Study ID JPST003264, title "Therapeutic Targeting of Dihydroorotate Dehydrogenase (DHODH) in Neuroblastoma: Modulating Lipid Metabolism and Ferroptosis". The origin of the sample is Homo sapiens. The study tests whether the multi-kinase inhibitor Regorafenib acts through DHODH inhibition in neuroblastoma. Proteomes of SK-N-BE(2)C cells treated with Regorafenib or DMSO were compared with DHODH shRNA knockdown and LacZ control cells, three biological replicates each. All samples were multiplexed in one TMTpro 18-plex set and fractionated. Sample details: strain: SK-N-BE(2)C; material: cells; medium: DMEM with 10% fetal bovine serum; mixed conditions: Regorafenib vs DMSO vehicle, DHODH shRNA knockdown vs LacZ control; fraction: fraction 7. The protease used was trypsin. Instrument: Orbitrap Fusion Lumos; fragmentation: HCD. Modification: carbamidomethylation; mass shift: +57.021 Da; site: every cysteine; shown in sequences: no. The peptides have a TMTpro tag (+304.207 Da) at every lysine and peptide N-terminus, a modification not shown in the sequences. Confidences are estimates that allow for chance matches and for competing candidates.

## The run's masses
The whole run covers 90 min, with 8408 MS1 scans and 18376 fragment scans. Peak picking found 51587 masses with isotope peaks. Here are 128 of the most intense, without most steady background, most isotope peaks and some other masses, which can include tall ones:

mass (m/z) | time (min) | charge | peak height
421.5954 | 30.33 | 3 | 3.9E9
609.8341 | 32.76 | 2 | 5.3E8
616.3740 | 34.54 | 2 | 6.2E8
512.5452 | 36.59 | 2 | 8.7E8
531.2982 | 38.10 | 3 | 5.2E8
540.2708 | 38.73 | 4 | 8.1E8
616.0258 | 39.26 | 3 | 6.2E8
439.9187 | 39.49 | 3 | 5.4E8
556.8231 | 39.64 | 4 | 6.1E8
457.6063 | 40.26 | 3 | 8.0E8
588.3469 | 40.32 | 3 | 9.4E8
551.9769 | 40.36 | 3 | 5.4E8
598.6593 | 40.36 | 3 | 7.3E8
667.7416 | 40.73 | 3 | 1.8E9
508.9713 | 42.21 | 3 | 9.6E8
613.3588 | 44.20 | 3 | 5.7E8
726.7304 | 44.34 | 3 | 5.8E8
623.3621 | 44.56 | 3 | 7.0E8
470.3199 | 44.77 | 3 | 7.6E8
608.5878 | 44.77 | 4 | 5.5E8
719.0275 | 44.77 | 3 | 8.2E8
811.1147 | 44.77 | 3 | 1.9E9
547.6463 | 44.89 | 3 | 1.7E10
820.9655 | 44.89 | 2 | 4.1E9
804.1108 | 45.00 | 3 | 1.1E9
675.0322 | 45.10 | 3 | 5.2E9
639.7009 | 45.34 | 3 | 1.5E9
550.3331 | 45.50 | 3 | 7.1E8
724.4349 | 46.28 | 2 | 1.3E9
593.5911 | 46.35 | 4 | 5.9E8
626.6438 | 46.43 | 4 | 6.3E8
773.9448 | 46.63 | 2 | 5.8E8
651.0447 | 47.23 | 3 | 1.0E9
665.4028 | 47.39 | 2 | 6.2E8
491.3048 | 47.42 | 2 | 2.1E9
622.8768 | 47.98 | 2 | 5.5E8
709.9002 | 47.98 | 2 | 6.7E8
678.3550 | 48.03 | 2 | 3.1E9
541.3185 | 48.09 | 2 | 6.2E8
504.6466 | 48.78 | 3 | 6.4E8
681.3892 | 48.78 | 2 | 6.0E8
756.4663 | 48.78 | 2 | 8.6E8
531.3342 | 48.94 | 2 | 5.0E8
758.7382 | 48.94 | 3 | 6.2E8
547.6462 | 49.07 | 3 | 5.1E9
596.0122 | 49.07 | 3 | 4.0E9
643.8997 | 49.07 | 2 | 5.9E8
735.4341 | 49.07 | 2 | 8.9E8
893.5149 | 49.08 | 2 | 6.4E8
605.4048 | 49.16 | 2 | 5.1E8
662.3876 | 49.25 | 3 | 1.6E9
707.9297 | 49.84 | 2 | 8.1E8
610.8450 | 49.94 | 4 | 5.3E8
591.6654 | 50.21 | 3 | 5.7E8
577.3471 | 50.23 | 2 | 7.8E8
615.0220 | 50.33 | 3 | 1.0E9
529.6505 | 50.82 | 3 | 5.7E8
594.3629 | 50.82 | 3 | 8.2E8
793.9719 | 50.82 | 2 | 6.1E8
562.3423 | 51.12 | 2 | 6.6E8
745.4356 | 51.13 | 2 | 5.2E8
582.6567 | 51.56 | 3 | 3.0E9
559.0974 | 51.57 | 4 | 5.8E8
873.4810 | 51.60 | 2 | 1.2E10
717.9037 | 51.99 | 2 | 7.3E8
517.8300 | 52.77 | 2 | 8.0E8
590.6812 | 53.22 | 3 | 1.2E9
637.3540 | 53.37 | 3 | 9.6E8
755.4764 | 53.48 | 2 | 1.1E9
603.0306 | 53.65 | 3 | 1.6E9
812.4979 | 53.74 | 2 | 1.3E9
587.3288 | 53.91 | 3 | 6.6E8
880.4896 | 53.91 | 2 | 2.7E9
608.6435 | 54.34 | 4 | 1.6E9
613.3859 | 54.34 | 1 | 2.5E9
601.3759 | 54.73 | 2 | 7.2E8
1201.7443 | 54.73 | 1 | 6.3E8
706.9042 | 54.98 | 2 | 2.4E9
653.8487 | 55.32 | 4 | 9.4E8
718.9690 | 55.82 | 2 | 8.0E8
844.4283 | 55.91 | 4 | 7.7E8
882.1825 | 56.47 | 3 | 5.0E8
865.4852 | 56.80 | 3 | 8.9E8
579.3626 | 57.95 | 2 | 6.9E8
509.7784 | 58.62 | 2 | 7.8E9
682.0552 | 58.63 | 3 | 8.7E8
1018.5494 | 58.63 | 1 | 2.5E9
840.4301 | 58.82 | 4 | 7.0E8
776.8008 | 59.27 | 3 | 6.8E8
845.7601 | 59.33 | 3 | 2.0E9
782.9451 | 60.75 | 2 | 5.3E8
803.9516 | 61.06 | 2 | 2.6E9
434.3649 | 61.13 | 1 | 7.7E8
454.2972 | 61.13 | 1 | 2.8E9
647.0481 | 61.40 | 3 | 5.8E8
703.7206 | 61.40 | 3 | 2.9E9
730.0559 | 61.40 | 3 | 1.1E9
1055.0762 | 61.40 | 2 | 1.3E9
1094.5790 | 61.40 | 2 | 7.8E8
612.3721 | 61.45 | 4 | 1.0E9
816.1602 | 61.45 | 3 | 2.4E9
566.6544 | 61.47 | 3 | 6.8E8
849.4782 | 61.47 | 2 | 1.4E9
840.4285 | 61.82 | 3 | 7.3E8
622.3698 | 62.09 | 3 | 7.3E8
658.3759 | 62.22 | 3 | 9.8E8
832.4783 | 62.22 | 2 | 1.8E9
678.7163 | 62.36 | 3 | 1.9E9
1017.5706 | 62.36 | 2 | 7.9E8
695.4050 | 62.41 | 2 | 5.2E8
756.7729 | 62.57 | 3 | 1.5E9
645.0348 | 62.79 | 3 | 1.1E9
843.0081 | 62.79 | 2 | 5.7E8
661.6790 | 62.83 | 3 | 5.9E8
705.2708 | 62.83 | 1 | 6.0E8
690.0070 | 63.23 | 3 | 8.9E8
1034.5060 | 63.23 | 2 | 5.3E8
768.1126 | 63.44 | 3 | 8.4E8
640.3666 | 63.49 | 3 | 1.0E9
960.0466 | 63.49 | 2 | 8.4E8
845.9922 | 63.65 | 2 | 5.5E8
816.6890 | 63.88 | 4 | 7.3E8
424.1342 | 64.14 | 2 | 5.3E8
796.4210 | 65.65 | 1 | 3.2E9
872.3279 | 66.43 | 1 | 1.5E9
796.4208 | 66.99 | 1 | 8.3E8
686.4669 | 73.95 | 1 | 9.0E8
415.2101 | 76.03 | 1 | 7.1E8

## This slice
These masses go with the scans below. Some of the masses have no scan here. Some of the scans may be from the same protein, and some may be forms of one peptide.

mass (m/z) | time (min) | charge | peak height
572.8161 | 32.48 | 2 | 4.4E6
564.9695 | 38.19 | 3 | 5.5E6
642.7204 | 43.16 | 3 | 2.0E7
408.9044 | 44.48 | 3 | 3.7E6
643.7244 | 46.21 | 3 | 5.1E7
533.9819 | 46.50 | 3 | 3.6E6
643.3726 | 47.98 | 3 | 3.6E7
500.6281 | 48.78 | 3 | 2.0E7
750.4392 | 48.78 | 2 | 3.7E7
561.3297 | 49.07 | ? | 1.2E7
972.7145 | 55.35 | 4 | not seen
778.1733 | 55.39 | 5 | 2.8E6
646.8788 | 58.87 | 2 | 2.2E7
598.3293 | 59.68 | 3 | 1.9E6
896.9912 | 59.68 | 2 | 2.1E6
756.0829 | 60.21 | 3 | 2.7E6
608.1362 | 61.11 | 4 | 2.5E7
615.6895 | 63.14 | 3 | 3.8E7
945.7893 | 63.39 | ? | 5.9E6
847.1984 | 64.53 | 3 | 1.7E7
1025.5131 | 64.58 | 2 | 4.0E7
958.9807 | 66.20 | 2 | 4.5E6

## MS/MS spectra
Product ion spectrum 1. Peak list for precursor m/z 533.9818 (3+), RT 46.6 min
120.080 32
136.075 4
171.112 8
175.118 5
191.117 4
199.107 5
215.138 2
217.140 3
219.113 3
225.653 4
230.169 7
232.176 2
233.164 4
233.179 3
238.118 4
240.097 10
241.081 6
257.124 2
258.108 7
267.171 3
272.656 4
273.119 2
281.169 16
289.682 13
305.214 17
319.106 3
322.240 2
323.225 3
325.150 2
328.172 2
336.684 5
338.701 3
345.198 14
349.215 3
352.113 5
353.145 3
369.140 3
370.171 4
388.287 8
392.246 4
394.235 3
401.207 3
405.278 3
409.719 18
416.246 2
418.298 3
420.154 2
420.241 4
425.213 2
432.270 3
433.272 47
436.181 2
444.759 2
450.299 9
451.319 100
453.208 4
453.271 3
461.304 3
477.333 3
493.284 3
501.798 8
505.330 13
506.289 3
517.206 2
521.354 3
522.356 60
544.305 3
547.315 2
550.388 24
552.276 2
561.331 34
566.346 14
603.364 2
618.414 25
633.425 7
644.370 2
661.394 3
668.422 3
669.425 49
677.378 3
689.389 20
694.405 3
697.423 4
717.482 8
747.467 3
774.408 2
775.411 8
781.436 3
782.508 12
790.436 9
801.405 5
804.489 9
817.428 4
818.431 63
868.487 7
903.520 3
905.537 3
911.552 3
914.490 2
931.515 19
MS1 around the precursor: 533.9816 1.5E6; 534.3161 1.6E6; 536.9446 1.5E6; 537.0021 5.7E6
Match: QQQELFAK
How sure: 99%
Source protein: Protein Dr1 (DR1, Q01658)
Marked peaks:
  451.319 y1
  818.431 b4
  522.356 y2
  669.425 y3
  433.272 b1
  561.331 b2
  120.080 imm F
  689.389 b3
  931.515 b5
  305.214 tag ion
  505.330 y2-NH3
  782.508 y4
  240.097 int. QE-H2O
  790.436 a4
  258.108 int. QE
  801.405 b4-NH3
  191.117 int. FA-CO
  544.305 b2-NH3
  405.278 a1
  903.520 a5
  661.394 a3
  911.552 y5
  219.113 int. FA
  257.124 int. QQ
  914.490 b5-NH3

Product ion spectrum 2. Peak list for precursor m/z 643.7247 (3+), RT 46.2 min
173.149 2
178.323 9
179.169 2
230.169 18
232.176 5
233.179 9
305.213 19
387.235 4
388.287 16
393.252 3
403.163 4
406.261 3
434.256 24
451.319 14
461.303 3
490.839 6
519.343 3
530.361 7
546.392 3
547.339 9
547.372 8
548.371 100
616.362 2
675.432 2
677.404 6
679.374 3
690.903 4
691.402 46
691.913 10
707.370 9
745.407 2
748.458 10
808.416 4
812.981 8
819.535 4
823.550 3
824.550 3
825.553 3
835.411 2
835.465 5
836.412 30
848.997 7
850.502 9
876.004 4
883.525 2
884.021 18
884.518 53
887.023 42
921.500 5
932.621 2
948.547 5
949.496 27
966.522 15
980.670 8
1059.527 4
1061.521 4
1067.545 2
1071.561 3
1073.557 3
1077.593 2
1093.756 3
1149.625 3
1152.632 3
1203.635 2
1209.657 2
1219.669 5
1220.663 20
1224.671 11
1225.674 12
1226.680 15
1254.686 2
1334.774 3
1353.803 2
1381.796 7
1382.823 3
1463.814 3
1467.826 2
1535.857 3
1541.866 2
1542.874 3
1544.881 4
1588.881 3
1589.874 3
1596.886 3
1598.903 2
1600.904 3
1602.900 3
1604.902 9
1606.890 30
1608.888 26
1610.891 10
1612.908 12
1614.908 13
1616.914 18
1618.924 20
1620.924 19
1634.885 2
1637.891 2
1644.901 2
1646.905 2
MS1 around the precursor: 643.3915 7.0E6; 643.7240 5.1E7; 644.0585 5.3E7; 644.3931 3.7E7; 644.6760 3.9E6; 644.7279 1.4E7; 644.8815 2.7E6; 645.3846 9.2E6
Match: ELCELKPK
How sure: 99%
Source protein: Cysteine and histidine-rich domain-containing protein 1 (CHORDC1, Q9UHD1)
Marked peaks:
  548.371 y2
  691.402 b6++
  836.412 b4
  949.496 b5
  434.256 b1
  305.213 tag ion
  451.319 y1
  748.458 y7++
  691.913 y6++
  547.339 b2
  707.370 b3
  980.670 y3
  1381.796 b6
  530.361 y2-H2O
  490.839 y3++
  921.500 a5
  835.465 int. CELK
  808.416 a4
  403.163 int. LCE
  519.343 a2
  679.374 a3
  1382.823 y6
  406.261 a1
  1093.756 y4
  1353.803 a6
  675.432 int. ELK

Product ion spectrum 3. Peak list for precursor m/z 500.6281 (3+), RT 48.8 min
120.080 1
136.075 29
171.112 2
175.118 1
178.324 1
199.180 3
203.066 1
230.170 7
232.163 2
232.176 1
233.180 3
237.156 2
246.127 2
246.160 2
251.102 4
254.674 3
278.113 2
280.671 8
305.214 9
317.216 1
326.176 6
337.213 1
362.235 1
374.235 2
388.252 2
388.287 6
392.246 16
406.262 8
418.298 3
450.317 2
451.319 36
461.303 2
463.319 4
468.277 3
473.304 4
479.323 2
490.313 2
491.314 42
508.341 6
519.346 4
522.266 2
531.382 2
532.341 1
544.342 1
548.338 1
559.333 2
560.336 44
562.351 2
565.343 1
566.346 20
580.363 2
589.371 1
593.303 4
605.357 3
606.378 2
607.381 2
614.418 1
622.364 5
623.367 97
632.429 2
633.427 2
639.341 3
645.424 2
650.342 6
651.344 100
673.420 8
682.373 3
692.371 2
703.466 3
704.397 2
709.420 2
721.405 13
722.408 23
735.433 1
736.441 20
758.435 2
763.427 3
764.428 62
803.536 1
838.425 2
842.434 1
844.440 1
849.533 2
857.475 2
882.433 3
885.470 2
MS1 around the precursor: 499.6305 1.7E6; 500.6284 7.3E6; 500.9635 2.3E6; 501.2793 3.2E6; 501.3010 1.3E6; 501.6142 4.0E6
Match: SVCLIGDK
How sure: 99%
Source protein: SWI/SNF-related matrix-associated actin-dependent regulator of chromatin subfamily A member 5 (SMARCA5, O60264)
Marked peaks:
  651.344 b3
  623.367 y3
  764.428 b4
  491.314 b2
  451.319 y1
  566.346 y2
  392.246 b1
  305.214 tag ion
  473.304 b2-H2O
  463.319 a2
  605.357 y3-H2O
  849.533 y5
  171.112 int. IG
  548.338 y2-H2O

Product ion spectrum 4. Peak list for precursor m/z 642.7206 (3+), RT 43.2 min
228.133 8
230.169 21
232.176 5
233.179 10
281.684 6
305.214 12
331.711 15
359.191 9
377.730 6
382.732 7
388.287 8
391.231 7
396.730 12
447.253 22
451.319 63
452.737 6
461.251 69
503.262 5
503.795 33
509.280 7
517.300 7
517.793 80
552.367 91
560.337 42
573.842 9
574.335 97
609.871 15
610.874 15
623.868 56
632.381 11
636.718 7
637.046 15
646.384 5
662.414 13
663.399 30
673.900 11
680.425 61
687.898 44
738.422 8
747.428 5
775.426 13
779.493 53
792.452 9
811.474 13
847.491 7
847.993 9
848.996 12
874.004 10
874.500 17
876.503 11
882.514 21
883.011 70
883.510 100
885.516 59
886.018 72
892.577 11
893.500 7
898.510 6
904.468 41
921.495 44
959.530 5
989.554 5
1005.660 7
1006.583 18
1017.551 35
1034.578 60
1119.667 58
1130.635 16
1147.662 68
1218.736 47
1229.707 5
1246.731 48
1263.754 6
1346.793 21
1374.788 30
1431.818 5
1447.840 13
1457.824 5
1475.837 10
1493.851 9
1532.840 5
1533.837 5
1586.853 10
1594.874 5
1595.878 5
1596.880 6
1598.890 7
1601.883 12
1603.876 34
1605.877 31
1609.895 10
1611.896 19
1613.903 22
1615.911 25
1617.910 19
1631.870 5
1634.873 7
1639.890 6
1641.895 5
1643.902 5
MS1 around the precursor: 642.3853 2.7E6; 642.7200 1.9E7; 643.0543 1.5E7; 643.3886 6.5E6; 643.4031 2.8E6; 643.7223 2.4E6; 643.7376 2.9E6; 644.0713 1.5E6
Match: TRTEELIVQTK
How sure: 99%
Source protein: Neurolysin, mitochondrial (NLN, Q9BYT8)
Marked peaks:
  574.335 b7++
  552.367 y2
  517.793 b6++
  461.251 b5++
  1147.662 b7
  451.319 y1
  680.425 y3
  1034.578 b6
  1119.667 a7
  623.868 b8++
  779.493 y4
  1246.731 b8
  1218.736 a8
  921.495 b5
  687.898 b9++
  904.468 b5-NH3
  1017.551 b6-NH3
  1374.788 b9
  1346.793 y9-H2O
  1006.583 a6
  1130.635 b7-NH3
  637.046 prec-NH3+++
  331.711 y3-H2O++
  662.414 y3-H2O
  775.426 b4-NH3
  1447.840 a10
  305.214 tag ion
  396.730 b4++
  892.577 y5
  673.900 y9-H2O++
  632.381 y8++
  1475.837 b10
  792.452 b4
  228.133 int. VQ
  738.422 b10++
  636.718 prec-H2O+++
  893.500 a5
  509.280 b6-NH3++
  1005.660 y6
  281.684 b2++
  1263.754 y8
  452.737 b5-NH3++
  1229.707 b8-NH3
  646.384 b3-NH3
  1457.824 b10-H2O

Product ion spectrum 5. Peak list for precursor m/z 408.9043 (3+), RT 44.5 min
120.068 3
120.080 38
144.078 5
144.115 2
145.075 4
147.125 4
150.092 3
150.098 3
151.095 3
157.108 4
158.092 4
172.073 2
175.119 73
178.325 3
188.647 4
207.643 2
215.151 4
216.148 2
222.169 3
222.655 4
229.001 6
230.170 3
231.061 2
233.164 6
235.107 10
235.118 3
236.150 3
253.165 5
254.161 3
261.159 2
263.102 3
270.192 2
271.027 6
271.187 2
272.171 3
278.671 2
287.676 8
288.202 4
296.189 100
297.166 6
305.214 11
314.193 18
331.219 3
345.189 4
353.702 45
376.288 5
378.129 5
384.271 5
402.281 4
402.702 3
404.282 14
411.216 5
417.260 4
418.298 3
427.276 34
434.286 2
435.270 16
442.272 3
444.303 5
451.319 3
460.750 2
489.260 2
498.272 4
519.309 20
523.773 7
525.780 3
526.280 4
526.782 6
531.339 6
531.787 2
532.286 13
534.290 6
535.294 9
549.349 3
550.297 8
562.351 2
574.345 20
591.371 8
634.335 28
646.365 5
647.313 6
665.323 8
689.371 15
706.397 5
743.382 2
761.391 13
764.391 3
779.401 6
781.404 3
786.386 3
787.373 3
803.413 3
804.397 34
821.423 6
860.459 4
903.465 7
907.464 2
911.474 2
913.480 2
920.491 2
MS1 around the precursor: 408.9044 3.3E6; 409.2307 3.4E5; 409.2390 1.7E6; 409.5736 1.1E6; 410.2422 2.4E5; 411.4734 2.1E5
Match: VDDFLRR
How sure: 99%
Source protein: YTH domain-containing protein 1 (YTHDC1, Q96MU7)
Marked peaks:
  296.189 y4++
  175.119 y1
  353.702 y5++
  120.080 imm F
  427.276 y3-NH3
  804.397 y6-NH3
  634.335 b3
  574.345 y4-NH3
  519.309 b2
  314.193 y2-NH3
  689.371 y5-NH3
  404.282 b1
  532.286 int. DFLR
  305.214 tag ion
  235.107 int. DF-CO
  287.676 y4-NH3++
  591.371 y4
  233.164 int. FL-CO
  821.423 y6
  706.397 y5
  376.288 a1
  378.129 int. DDF
  411.216 y6++
  444.303 y3
  222.655 y3++
  417.260 int. FLR
  157.108 y1-H2O
  345.189 y5-NH3++
  158.092 y1-NH3
  803.413 y6-H2O
  263.102 int. DF
  781.404 b4
  402.702 y6-NH3++
  331.219 y2
  261.159 int. FL
  231.061 int. DD
  270.192 int. LR

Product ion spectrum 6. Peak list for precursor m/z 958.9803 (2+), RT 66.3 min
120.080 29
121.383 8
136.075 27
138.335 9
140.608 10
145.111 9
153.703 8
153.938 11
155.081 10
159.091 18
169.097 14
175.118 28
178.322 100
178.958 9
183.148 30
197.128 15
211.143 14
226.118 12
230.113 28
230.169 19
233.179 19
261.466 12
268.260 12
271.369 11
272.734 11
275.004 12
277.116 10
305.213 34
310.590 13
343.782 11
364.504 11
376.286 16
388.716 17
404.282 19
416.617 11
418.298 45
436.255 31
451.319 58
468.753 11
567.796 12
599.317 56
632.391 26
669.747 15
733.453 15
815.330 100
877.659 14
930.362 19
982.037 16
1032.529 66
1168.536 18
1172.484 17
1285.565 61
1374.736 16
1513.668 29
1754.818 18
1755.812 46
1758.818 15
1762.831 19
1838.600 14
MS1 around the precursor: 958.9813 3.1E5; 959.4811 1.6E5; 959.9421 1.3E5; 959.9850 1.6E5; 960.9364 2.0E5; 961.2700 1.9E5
Match: VLDILEDYCMWR
How sure: 99%
Source protein: SWI/SNF-related matrix-associated actin-dependent regulator of chromatin subfamily A member 5 (SMARCA5, O60264)
Marked peaks:
  815.330 y5
  1285.565 y9
  305.213 tag ion
  1513.668 y11
  175.118 y1
  136.075 imm Y
  632.391 b3
  930.362 y6
  404.282 b1
  159.091 imm W
  1172.484 y8
  376.286 a1

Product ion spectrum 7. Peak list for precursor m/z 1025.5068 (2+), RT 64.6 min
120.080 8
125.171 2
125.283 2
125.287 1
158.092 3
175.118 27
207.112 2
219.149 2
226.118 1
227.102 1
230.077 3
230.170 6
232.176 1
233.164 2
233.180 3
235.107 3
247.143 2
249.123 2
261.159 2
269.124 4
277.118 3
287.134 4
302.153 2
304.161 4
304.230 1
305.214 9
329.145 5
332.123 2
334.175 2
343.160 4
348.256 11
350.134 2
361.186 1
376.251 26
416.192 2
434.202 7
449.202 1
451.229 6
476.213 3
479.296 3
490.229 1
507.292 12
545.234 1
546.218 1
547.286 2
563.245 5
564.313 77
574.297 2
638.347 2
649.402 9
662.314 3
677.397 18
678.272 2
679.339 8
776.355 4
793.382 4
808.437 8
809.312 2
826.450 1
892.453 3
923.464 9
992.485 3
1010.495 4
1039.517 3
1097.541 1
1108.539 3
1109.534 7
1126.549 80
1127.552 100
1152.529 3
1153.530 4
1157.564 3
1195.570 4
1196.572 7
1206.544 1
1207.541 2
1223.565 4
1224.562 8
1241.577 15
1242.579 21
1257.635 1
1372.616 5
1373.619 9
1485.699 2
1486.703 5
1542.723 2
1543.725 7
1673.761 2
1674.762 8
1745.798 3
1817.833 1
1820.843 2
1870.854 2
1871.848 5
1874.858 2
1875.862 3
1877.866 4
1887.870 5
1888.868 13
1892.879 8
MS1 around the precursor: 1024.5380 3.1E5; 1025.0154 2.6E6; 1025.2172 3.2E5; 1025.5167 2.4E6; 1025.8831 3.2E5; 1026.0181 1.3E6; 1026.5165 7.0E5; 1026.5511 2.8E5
Match: FDIEMSMRGDIFER
How sure: 99%
Source protein: Neurolysin, mitochondrial (NLN, Q9BYT8)
Marked peaks:
  564.313 y4
  175.118 y1
  1242.579 y10 M+1
  1241.577 y10
  305.214 tag ion
  679.339 y5
  120.080 imm F
  434.202 y3-NH3
  451.229 y3
  1486.703 b10
  287.134 y2-NH3
  1223.565 y10-H2O
  304.161 y2
  158.092 y1-NH3
  892.453 y7
  662.314 y5-NH3
  547.286 y4-NH3

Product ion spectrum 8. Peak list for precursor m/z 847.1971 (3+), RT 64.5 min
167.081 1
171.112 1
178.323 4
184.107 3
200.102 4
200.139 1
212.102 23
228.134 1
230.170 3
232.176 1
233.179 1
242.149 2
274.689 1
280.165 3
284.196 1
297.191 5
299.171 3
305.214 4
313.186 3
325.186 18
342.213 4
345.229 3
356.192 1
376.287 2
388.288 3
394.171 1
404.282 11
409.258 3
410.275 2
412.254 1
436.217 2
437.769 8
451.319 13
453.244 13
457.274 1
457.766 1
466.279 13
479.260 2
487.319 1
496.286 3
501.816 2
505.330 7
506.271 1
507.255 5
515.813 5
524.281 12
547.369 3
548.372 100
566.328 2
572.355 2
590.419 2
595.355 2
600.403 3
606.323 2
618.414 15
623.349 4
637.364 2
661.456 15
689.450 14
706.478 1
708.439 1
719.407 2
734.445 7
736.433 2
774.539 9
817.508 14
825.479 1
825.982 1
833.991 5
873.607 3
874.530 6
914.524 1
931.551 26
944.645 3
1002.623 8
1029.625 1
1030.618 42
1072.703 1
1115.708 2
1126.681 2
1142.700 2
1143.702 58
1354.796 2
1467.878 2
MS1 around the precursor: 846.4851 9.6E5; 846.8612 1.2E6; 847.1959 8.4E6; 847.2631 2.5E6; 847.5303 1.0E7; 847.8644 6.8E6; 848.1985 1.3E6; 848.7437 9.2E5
Match: VTIAQGGVLPNIQAVLLPK
How sure: 99%
Source protein: Histone H2AX (H2AX, P16104) (or a close relative)
Marked peaks:
  548.372 y2
  1143.702 b9
  1030.618 b8
  931.551 b7
  212.102 int. PN
  325.186 int. LPN
  661.456 y3
  618.414 b3
  689.450 b4
  817.508 b5
  451.319 y1
  453.244 int. PNIQ
  524.281 int. PNIQA
  404.282 b1
  774.539 y4
  1002.623 a8
  505.330 b2
  874.530 b6
  305.214 tag ion
  623.349 int. PNIQAV
  200.102 int. AQ
  299.171 int. QAV
  600.403 b3-H2O
  313.186 int. IAQ
  873.607 y5
  944.645 y6
  184.107 int. PN-CO
  1115.708 a9
  1467.878 b12
  242.149 int. IQ
  1126.681 b9-NH3
  590.419 a3
  376.287 a1
  1354.796 b11
  412.254 int. IQAV
  200.139 int. NI-CO
  228.134 int. NI
  274.689 y2++
  1072.703 y7
  284.196 int. AVL
  171.112 int. AV
  487.319 b2-H2O
  914.524 b7-NH3
  356.192 int. NIQ

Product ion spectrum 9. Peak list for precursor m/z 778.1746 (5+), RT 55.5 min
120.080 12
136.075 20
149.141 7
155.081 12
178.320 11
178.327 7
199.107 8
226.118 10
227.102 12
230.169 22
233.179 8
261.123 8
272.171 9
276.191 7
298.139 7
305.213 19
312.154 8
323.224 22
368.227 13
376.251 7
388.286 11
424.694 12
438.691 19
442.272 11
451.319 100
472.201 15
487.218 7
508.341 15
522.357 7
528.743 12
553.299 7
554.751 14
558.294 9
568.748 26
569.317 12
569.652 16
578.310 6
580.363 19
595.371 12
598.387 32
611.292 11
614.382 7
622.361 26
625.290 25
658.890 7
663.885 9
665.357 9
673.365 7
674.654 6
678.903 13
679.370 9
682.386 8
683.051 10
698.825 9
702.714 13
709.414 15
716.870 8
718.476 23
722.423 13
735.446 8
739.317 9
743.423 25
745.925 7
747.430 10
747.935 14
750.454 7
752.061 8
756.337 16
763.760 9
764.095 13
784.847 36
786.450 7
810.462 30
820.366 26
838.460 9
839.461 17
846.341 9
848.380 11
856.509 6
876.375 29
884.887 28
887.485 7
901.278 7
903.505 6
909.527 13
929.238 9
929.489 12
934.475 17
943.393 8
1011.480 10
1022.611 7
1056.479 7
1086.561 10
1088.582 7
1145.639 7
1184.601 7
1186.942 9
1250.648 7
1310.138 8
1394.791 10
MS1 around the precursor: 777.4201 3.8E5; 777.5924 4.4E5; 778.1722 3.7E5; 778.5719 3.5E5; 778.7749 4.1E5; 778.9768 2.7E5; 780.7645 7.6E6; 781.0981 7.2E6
Match: CCNHPYLFDGAEPGPPYTTDMHLVTNSGK
How sure: 99%
Source protein: SWI/SNF-related matrix-associated actin-dependent regulator of chromatin subfamily A member 5 (SMARCA5, O60264)
Marked peaks:
  451.319 y1
  784.847 b10++
  810.462 y5
  876.375 b4
  884.887 b12++
  568.748 b6++
  820.366 b11++
  625.290 b7++
  136.075 imm Y
  305.213 tag ion
  438.691 b4++
  934.475 y14++
  756.337 b9++
  508.341 y2
  709.414 y4
  909.527 y6
  120.080 imm F
  595.371 y3
  848.380 a4
  698.825 b8++
  739.317 b3
  1022.611 y7
  298.139 int. AEP
  487.218 b5++

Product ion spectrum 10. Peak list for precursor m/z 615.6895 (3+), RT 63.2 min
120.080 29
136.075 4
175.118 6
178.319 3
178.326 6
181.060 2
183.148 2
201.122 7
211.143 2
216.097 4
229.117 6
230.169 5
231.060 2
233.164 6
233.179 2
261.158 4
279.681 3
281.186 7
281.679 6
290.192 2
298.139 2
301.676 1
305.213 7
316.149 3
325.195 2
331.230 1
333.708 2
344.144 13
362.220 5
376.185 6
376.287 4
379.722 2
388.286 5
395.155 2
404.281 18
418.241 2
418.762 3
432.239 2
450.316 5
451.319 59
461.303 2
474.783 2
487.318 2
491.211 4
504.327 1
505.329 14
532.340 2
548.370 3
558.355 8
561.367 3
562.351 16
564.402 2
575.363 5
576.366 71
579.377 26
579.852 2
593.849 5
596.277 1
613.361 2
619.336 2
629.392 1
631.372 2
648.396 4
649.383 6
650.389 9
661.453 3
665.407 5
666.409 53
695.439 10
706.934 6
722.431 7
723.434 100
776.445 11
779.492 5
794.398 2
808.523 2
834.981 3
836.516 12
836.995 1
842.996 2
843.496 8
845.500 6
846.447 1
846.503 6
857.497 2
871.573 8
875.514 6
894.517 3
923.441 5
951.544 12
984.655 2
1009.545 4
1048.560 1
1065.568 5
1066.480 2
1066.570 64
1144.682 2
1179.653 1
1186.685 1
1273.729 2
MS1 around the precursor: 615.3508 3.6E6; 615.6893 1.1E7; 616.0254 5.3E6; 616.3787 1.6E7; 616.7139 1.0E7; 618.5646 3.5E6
Match: VTAFLDDLSQK
How sure: 99%
Source protein: Neurolysin, mitochondrial (NLN, Q9BYT8)
Marked peaks:
  723.434 b4
  576.366 b3
  1066.570 b7
  451.319 y1
  666.409 y3
  120.080 imm F
  579.377 y2
  404.281 b1
  562.351 y2-NH3
  505.329 b2
  344.144 int. LDD
  836.516 b5
  951.544 b6
  695.439 a4
  558.355 b3-H2O
  305.213 tag ion
  201.122 int. LS
  649.383 y3-NH3
  376.185 int. FLD
  281.679 y2-NH3++
  229.117 int. LD
  233.164 int. FL-CO
  779.492 y4
  216.097 int. SQ
  491.211 int. FLDD
  1009.545 y6
  648.396 y3-H2O
  261.158 int. FL
  376.287 a1
  548.370 a3
  316.149 int. DLS
  894.517 y5
  561.367 y2-H2O
  487.318 b2-H2O
  231.060 int. DD
  290.192 y2++
  298.139 int. DLS-H2O
  808.523 a5
  325.195 y3-NH3++
  333.708 y3++
  1179.653 b8
  1048.560 b7-H2O
Probably mixed in: LRECLPLIIFLR, 3+, precursor 616.38. Ions: y1 175.118, y7 871.573, y8 984.655, y9 1144.682, b7 1186.685, y10 1273.729

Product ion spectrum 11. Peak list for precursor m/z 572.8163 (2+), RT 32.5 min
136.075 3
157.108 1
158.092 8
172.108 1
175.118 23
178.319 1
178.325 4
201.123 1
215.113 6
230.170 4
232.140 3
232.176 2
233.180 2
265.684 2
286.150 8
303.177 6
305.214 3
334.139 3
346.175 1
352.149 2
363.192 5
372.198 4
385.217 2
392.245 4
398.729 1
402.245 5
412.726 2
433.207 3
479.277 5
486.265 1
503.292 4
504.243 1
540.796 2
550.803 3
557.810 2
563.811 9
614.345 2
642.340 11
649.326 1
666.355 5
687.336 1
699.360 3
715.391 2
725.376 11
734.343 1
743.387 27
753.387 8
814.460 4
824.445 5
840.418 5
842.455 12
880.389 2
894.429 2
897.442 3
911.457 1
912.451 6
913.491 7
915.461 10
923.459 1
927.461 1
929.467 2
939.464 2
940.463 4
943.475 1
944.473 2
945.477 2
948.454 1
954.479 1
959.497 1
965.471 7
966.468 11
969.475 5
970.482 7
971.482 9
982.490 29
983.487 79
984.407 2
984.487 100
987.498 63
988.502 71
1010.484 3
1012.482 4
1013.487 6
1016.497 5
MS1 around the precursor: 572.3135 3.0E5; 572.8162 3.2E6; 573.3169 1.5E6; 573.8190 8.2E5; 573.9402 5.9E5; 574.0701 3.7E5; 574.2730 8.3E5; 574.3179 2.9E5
Match: SSYTVAGR
How sure: 99%
Source protein: Neurolysin, mitochondrial (NLN, Q9BYT8)
Marked peaks:
  743.387 b4
  175.118 y1
  842.455 b5
  725.376 b4-H2O
  642.340 b3
  563.811 prec-H2O++
  753.387 y7
  158.092 y1-NH3
  286.150 y3-NH3
  913.491 b6
  215.113 y2-NH3
  303.177 y3
  824.445 b5-H2O
  402.245 y4
  479.277 b2
  666.355 y6
  392.245 b1
  503.292 y5
  814.460 a5
  305.214 tag ion
  232.140 y2
  136.075 imm Y
  334.139 int. SYT-H2O
  715.391 a4
  352.149 int. SYT
  614.345 a3
  385.217 y4-NH3
  157.108 y1-H2O
  649.326 y6-NH3
  486.265 y5-NH3

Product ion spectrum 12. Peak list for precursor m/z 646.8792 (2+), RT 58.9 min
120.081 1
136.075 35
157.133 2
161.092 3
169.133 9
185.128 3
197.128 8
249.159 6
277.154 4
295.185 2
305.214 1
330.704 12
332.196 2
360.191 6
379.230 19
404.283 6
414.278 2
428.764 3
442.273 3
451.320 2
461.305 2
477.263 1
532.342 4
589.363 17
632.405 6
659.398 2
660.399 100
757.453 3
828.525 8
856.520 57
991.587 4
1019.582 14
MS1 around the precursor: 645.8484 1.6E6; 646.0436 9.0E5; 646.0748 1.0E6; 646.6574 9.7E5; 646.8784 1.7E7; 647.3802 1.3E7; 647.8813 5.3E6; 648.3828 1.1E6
Match: VGAGAPVYLAA
How sure: 99%
Source protein: Histone H2AX (H2AX, P16104) (or a close relative)
Marked peaks:
  660.399 b5
  856.520 b7
  136.075 imm Y
  589.363 b4
  1019.582 b8
  169.133 int. PV-CO
  197.128 int. PV
  828.525 a7
  360.191 int. PVY
  632.405 a5
  404.283 b1
  249.159 int. YL-CO
  277.154 int. YL
  532.342 b3
  991.587 a8
  757.453 b6
  185.128 int. LA
  161.092 y2
  157.133 int. LA-CO
  461.305 b2
  305.214 tag ion

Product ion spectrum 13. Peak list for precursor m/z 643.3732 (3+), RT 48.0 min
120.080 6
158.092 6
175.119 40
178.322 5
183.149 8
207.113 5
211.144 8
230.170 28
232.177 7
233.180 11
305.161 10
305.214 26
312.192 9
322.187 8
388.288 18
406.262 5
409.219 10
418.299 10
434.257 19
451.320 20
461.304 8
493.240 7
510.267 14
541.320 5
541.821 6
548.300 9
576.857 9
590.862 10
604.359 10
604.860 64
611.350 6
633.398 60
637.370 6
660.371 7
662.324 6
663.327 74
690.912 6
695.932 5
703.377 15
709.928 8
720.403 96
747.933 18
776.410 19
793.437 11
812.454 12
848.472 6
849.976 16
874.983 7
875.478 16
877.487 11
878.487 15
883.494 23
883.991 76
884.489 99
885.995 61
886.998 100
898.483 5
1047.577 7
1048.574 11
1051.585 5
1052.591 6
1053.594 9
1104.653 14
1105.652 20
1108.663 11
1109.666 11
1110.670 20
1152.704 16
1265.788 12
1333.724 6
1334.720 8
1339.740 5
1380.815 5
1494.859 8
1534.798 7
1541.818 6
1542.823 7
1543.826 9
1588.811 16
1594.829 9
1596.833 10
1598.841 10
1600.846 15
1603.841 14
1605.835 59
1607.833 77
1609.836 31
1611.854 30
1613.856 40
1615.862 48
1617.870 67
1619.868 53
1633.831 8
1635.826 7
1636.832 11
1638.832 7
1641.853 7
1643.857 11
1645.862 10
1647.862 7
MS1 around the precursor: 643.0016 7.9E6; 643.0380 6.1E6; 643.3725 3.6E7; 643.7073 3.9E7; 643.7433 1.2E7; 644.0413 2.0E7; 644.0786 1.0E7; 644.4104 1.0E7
Match: ENDIKPLTSFR
How sure: 99%
Source protein: Delta(14)-sterol reductase LBR (LBR, Q14739)
Marked peaks:
  720.403 y6
  663.327 b3
  604.860 b5++
  633.398 y8++
  175.119 y1
  305.214 tag ion
  434.257 b1
  776.410 b4
  747.933 y10++
  1152.704 y7
  703.377 y6-NH3
  510.267 y4
  1265.788 y8
  409.219 y3
  305.161 y2-NH3
  576.857 y7++
  312.192 int. PLT
  548.300 b2
  322.187 y2
  1494.859 y10
  709.928 b7++
  493.240 y4-NH3
  158.092 y1-NH3
  120.080 imm F
  690.912 y9++
  637.370 prec-H2O+++
  406.262 a1
  1380.815 y9

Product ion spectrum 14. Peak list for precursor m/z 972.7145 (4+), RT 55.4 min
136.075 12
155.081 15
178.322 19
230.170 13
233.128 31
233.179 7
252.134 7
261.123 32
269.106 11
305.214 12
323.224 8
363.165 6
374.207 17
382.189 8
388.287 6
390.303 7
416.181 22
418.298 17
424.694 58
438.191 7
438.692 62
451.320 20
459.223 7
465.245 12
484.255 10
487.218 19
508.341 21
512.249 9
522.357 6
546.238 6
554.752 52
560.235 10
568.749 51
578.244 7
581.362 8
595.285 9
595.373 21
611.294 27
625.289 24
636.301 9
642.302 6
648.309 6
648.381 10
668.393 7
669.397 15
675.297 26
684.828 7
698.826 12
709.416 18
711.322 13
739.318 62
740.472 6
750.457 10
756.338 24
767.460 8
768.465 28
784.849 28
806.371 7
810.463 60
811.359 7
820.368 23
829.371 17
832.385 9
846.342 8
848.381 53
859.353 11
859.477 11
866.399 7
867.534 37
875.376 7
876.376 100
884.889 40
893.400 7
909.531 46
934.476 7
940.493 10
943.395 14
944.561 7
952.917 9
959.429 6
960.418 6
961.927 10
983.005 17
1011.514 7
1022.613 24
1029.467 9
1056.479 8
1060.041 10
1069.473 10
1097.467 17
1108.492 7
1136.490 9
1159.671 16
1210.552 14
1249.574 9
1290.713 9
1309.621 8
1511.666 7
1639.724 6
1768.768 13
Match: CCNHPYLFDGAEPGPPYTTDMHLVTNSGK isolated at M+1
How sure: 99%
Source protein: SWI/SNF-related matrix-associated actin-dependent regulator of chromatin subfamily A member 5 (SMARCA5, O60264)
Marked peaks:
  876.376 b4
  739.318 b3
  438.692 b4++
  810.463 y5
  848.381 a4
  568.749 b6++
  909.531 y6
  884.889 b12++
  261.123 int. PY
  233.128 int. PY-CO
  784.849 b10++
  675.297 int. PPYTTD
  756.338 b9++
  1022.613 y7
  625.289 b7++
  820.368 b11++
  508.341 y2
  595.373 y3
  451.320 y1
  487.218 b5++
  709.416 y4
  983.005 y15++
  374.207 int. PYL
  1159.671 y8
  155.081 int. PG
  1768.768 b12
  711.322 a3
  698.826 b8++
  305.214 tag ion
  136.075 imm Y
  465.245 b1
  859.353 b4-NH3
  269.106 int. MH
  961.927 b14++
  560.235 b6-NH3++
  1060.041 y17++
  1136.490 b6
  636.301 int. PYLFD
  512.249 int. PGPPY
  952.917 b14-H2O++
  1249.574 b7
  1290.713 y9
  382.189 int. MHL
  811.359 b11-H2O++
  1511.666 b9
  252.134 int. PGP
  1108.492 a6
  459.223 int. PPYT
  934.476 y14++
  578.244 int. PYTTD
  1011.514 y16++
  1639.724 b11

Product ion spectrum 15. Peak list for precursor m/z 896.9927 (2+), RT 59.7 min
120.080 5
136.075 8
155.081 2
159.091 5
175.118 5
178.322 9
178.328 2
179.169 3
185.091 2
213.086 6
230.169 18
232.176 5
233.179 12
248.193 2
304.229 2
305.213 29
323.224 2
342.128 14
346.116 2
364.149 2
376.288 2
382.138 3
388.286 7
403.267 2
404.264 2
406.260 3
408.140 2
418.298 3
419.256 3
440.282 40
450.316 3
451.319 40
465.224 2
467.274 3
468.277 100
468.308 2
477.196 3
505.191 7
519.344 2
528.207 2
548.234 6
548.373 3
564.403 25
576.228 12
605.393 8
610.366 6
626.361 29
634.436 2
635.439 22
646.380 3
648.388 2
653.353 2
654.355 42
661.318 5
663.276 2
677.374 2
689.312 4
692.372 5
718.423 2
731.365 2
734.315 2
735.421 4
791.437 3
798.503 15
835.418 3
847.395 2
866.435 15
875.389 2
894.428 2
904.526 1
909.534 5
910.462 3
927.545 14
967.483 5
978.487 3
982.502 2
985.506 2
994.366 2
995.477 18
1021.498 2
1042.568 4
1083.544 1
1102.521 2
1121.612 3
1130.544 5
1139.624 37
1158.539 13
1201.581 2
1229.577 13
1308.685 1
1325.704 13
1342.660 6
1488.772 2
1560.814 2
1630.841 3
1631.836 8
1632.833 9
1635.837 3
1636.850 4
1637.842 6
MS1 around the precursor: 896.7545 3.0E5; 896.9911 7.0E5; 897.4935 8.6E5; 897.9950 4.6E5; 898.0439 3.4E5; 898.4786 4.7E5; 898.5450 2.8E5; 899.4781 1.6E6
Match: YWPDEYALK
How sure: 99%
Source protein: Isoform 2 of Tyrosine-protein phosphatase non-receptor type 11 (PTPN11, Q06124-1) (or a close relative)
Marked peaks:
  468.277 b1
  654.355 b2
  440.282 a1
  451.319 y1
  1139.624 y7
  305.213 tag ion
  626.361 a2
  564.403 y2
  635.439 y3
  995.477 b5
  866.435 b4
  798.503 y4
  927.545 y5
  342.128 int. PDE
  1158.539 b6
  1325.704 y8
  1229.577 b7
  576.228 int. PDEYA
  136.075 imm Y
  505.191 int. PDEY
  1342.660 b8
  213.086 int. PD
  159.091 imm W
  1130.544 a6
  909.534 y5-H2O
  967.483 a5
  689.312 int. PDEYAL
  1042.568 y6
  1121.612 y7-H2O
  364.149 int. EYA
  408.140 int. DEY
  185.091 int. PD-CO
  528.207 int. WPDE
  1201.581 a7
  1308.685 y8-NH3

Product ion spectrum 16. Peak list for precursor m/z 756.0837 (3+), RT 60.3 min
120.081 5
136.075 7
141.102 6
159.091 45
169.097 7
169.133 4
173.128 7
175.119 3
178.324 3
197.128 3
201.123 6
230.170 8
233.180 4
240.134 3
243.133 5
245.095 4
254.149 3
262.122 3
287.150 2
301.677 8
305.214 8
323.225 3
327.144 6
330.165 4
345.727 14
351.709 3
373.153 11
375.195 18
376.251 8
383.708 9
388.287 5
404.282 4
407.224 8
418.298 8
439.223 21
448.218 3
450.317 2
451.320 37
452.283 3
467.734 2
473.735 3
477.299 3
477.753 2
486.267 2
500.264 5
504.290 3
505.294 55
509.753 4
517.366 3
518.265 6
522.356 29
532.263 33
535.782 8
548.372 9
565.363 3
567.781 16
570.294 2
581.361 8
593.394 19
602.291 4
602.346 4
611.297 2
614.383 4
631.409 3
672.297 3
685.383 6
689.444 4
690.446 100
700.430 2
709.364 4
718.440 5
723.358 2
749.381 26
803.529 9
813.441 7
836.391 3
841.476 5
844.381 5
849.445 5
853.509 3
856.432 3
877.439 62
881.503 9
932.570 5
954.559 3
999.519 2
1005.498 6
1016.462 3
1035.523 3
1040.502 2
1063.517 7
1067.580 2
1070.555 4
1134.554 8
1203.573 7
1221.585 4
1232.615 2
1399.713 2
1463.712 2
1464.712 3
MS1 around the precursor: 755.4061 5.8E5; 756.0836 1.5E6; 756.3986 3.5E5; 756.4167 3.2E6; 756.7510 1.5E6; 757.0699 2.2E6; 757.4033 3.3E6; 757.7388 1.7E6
Match: AEPM[Oxidation]QWASLELPAAK
How sure: 99%
Source protein: Cysteine and histidine-rich domain-containing protein 1 (CHORDC1, Q9UHD1)
Marked peaks:
  690.446 y4
  877.439 b5
  505.294 b2
  159.091 imm W
  451.320 y1
  522.356 y2
  749.381 b4
  593.394 y3
  345.727 y4++
  373.153 int. PM[Oxidation]Q
  803.529 y5
  1134.554 b7
  305.214 tag ion
  376.251 b1
  169.097 int. PA
  1063.517 b6
  173.128 int. SL-CO
  813.441 b5-CH4SO
  1203.573 b8-H2O
  201.123 int. SL
  685.383 b4-CH4SO
  141.102 int. PA-CO
  849.445 a5
  243.133 int. LE
  932.570 y6
  330.165 int. SLE
  245.095 int. PM[Oxidation]
  602.346 b3
  1221.585 b8
  1070.555 b7-CH4SO
  477.299 a2
  240.134 int. PAA
  1035.523 a6
  1464.712 b10 M+1
  1399.713 b10-CH4SO
  999.519 b6-CH4SO
  1463.712 b10
Probably mixed in: VLNSYWVGEDSTYK, 3+, precursor 757.07. Ions: b2 517.366, y2 614.383, b3 631.409, b4 718.440, b5 881.503, b6 1067.580

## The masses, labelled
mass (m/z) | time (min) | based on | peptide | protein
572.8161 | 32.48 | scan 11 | SSYTVAGR | NLN
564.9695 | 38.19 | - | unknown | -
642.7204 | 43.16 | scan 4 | TRTEELIVQTK | NLN
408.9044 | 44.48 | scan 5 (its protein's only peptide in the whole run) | VDDFLRR | YTHDC1 (rests on one peptide)
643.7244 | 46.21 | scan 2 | ELCELKPK | CHORDC1
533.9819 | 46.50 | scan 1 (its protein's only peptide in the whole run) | QQQELFAK | DR1 (rests on one peptide)
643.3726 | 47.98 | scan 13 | ENDIKPLTSFR | LBR
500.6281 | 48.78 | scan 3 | SVCLIGDK | SMARCA5
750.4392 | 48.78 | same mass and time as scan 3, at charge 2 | SVCLIGDK | SMARCA5
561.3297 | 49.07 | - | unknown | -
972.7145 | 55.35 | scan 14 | CCNHPYLFDGAEPGPPYTTDMHLVTNSGK isolated at M+1 | SMARCA5
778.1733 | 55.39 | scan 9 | CCNHPYLFDGAEPGPPYTTDMHLVTNSGK | SMARCA5
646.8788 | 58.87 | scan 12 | VGAGAPVYLAA | H2AX (or a close relative)
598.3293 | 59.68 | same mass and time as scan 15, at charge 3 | YWPDEYALK | PTPN11 (or a close relative)
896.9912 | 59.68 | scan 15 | YWPDEYALK | PTPN11 (or a close relative)
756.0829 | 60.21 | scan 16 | AEPM[Oxidation]QWASLELPAAK | CHORDC1
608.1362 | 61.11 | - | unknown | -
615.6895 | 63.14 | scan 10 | VTAFLDDLSQK | NLN
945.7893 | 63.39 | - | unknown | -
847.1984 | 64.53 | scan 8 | VTIAQGGVLPNIQAVLLPK | H2AX (or a close relative)
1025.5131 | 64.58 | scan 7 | FDIEMSMRGDIFER | NLN
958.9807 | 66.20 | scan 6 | VLDILEDYCMWR | SMARCA5

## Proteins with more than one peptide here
- Scans 2 and 16: 2 peptides of Cysteine and histidine-rich domain-containing protein 1 (CHORDC1, Q9UHD1). These scans cover residues 84-91 and 307-321 of its 332 residues.
- Scans 3, 6, 9 and 14: 3 peptides of SWI/SNF-related matrix-associated actin-dependent regulator of chromatin subfamily A member 5 (SMARCA5, O60264). These scans cover residues 257-264, 456-484 and 511-522 of its 1052 residues.
- Scans 4, 7, 10 and 11: 4 peptides of Neurolysin, mitochondrial (NLN, Q9BYT8). These scans cover residues 38-45, 59-69, 132-145 and 315-325 of its 704 residues.
- Scans 8 and 12: 2 peptides of Histone H2AX (H2AX, P16104). These scans cover residues 44-54 and 101-119 of its 143 residues. Each could also come from a close relative.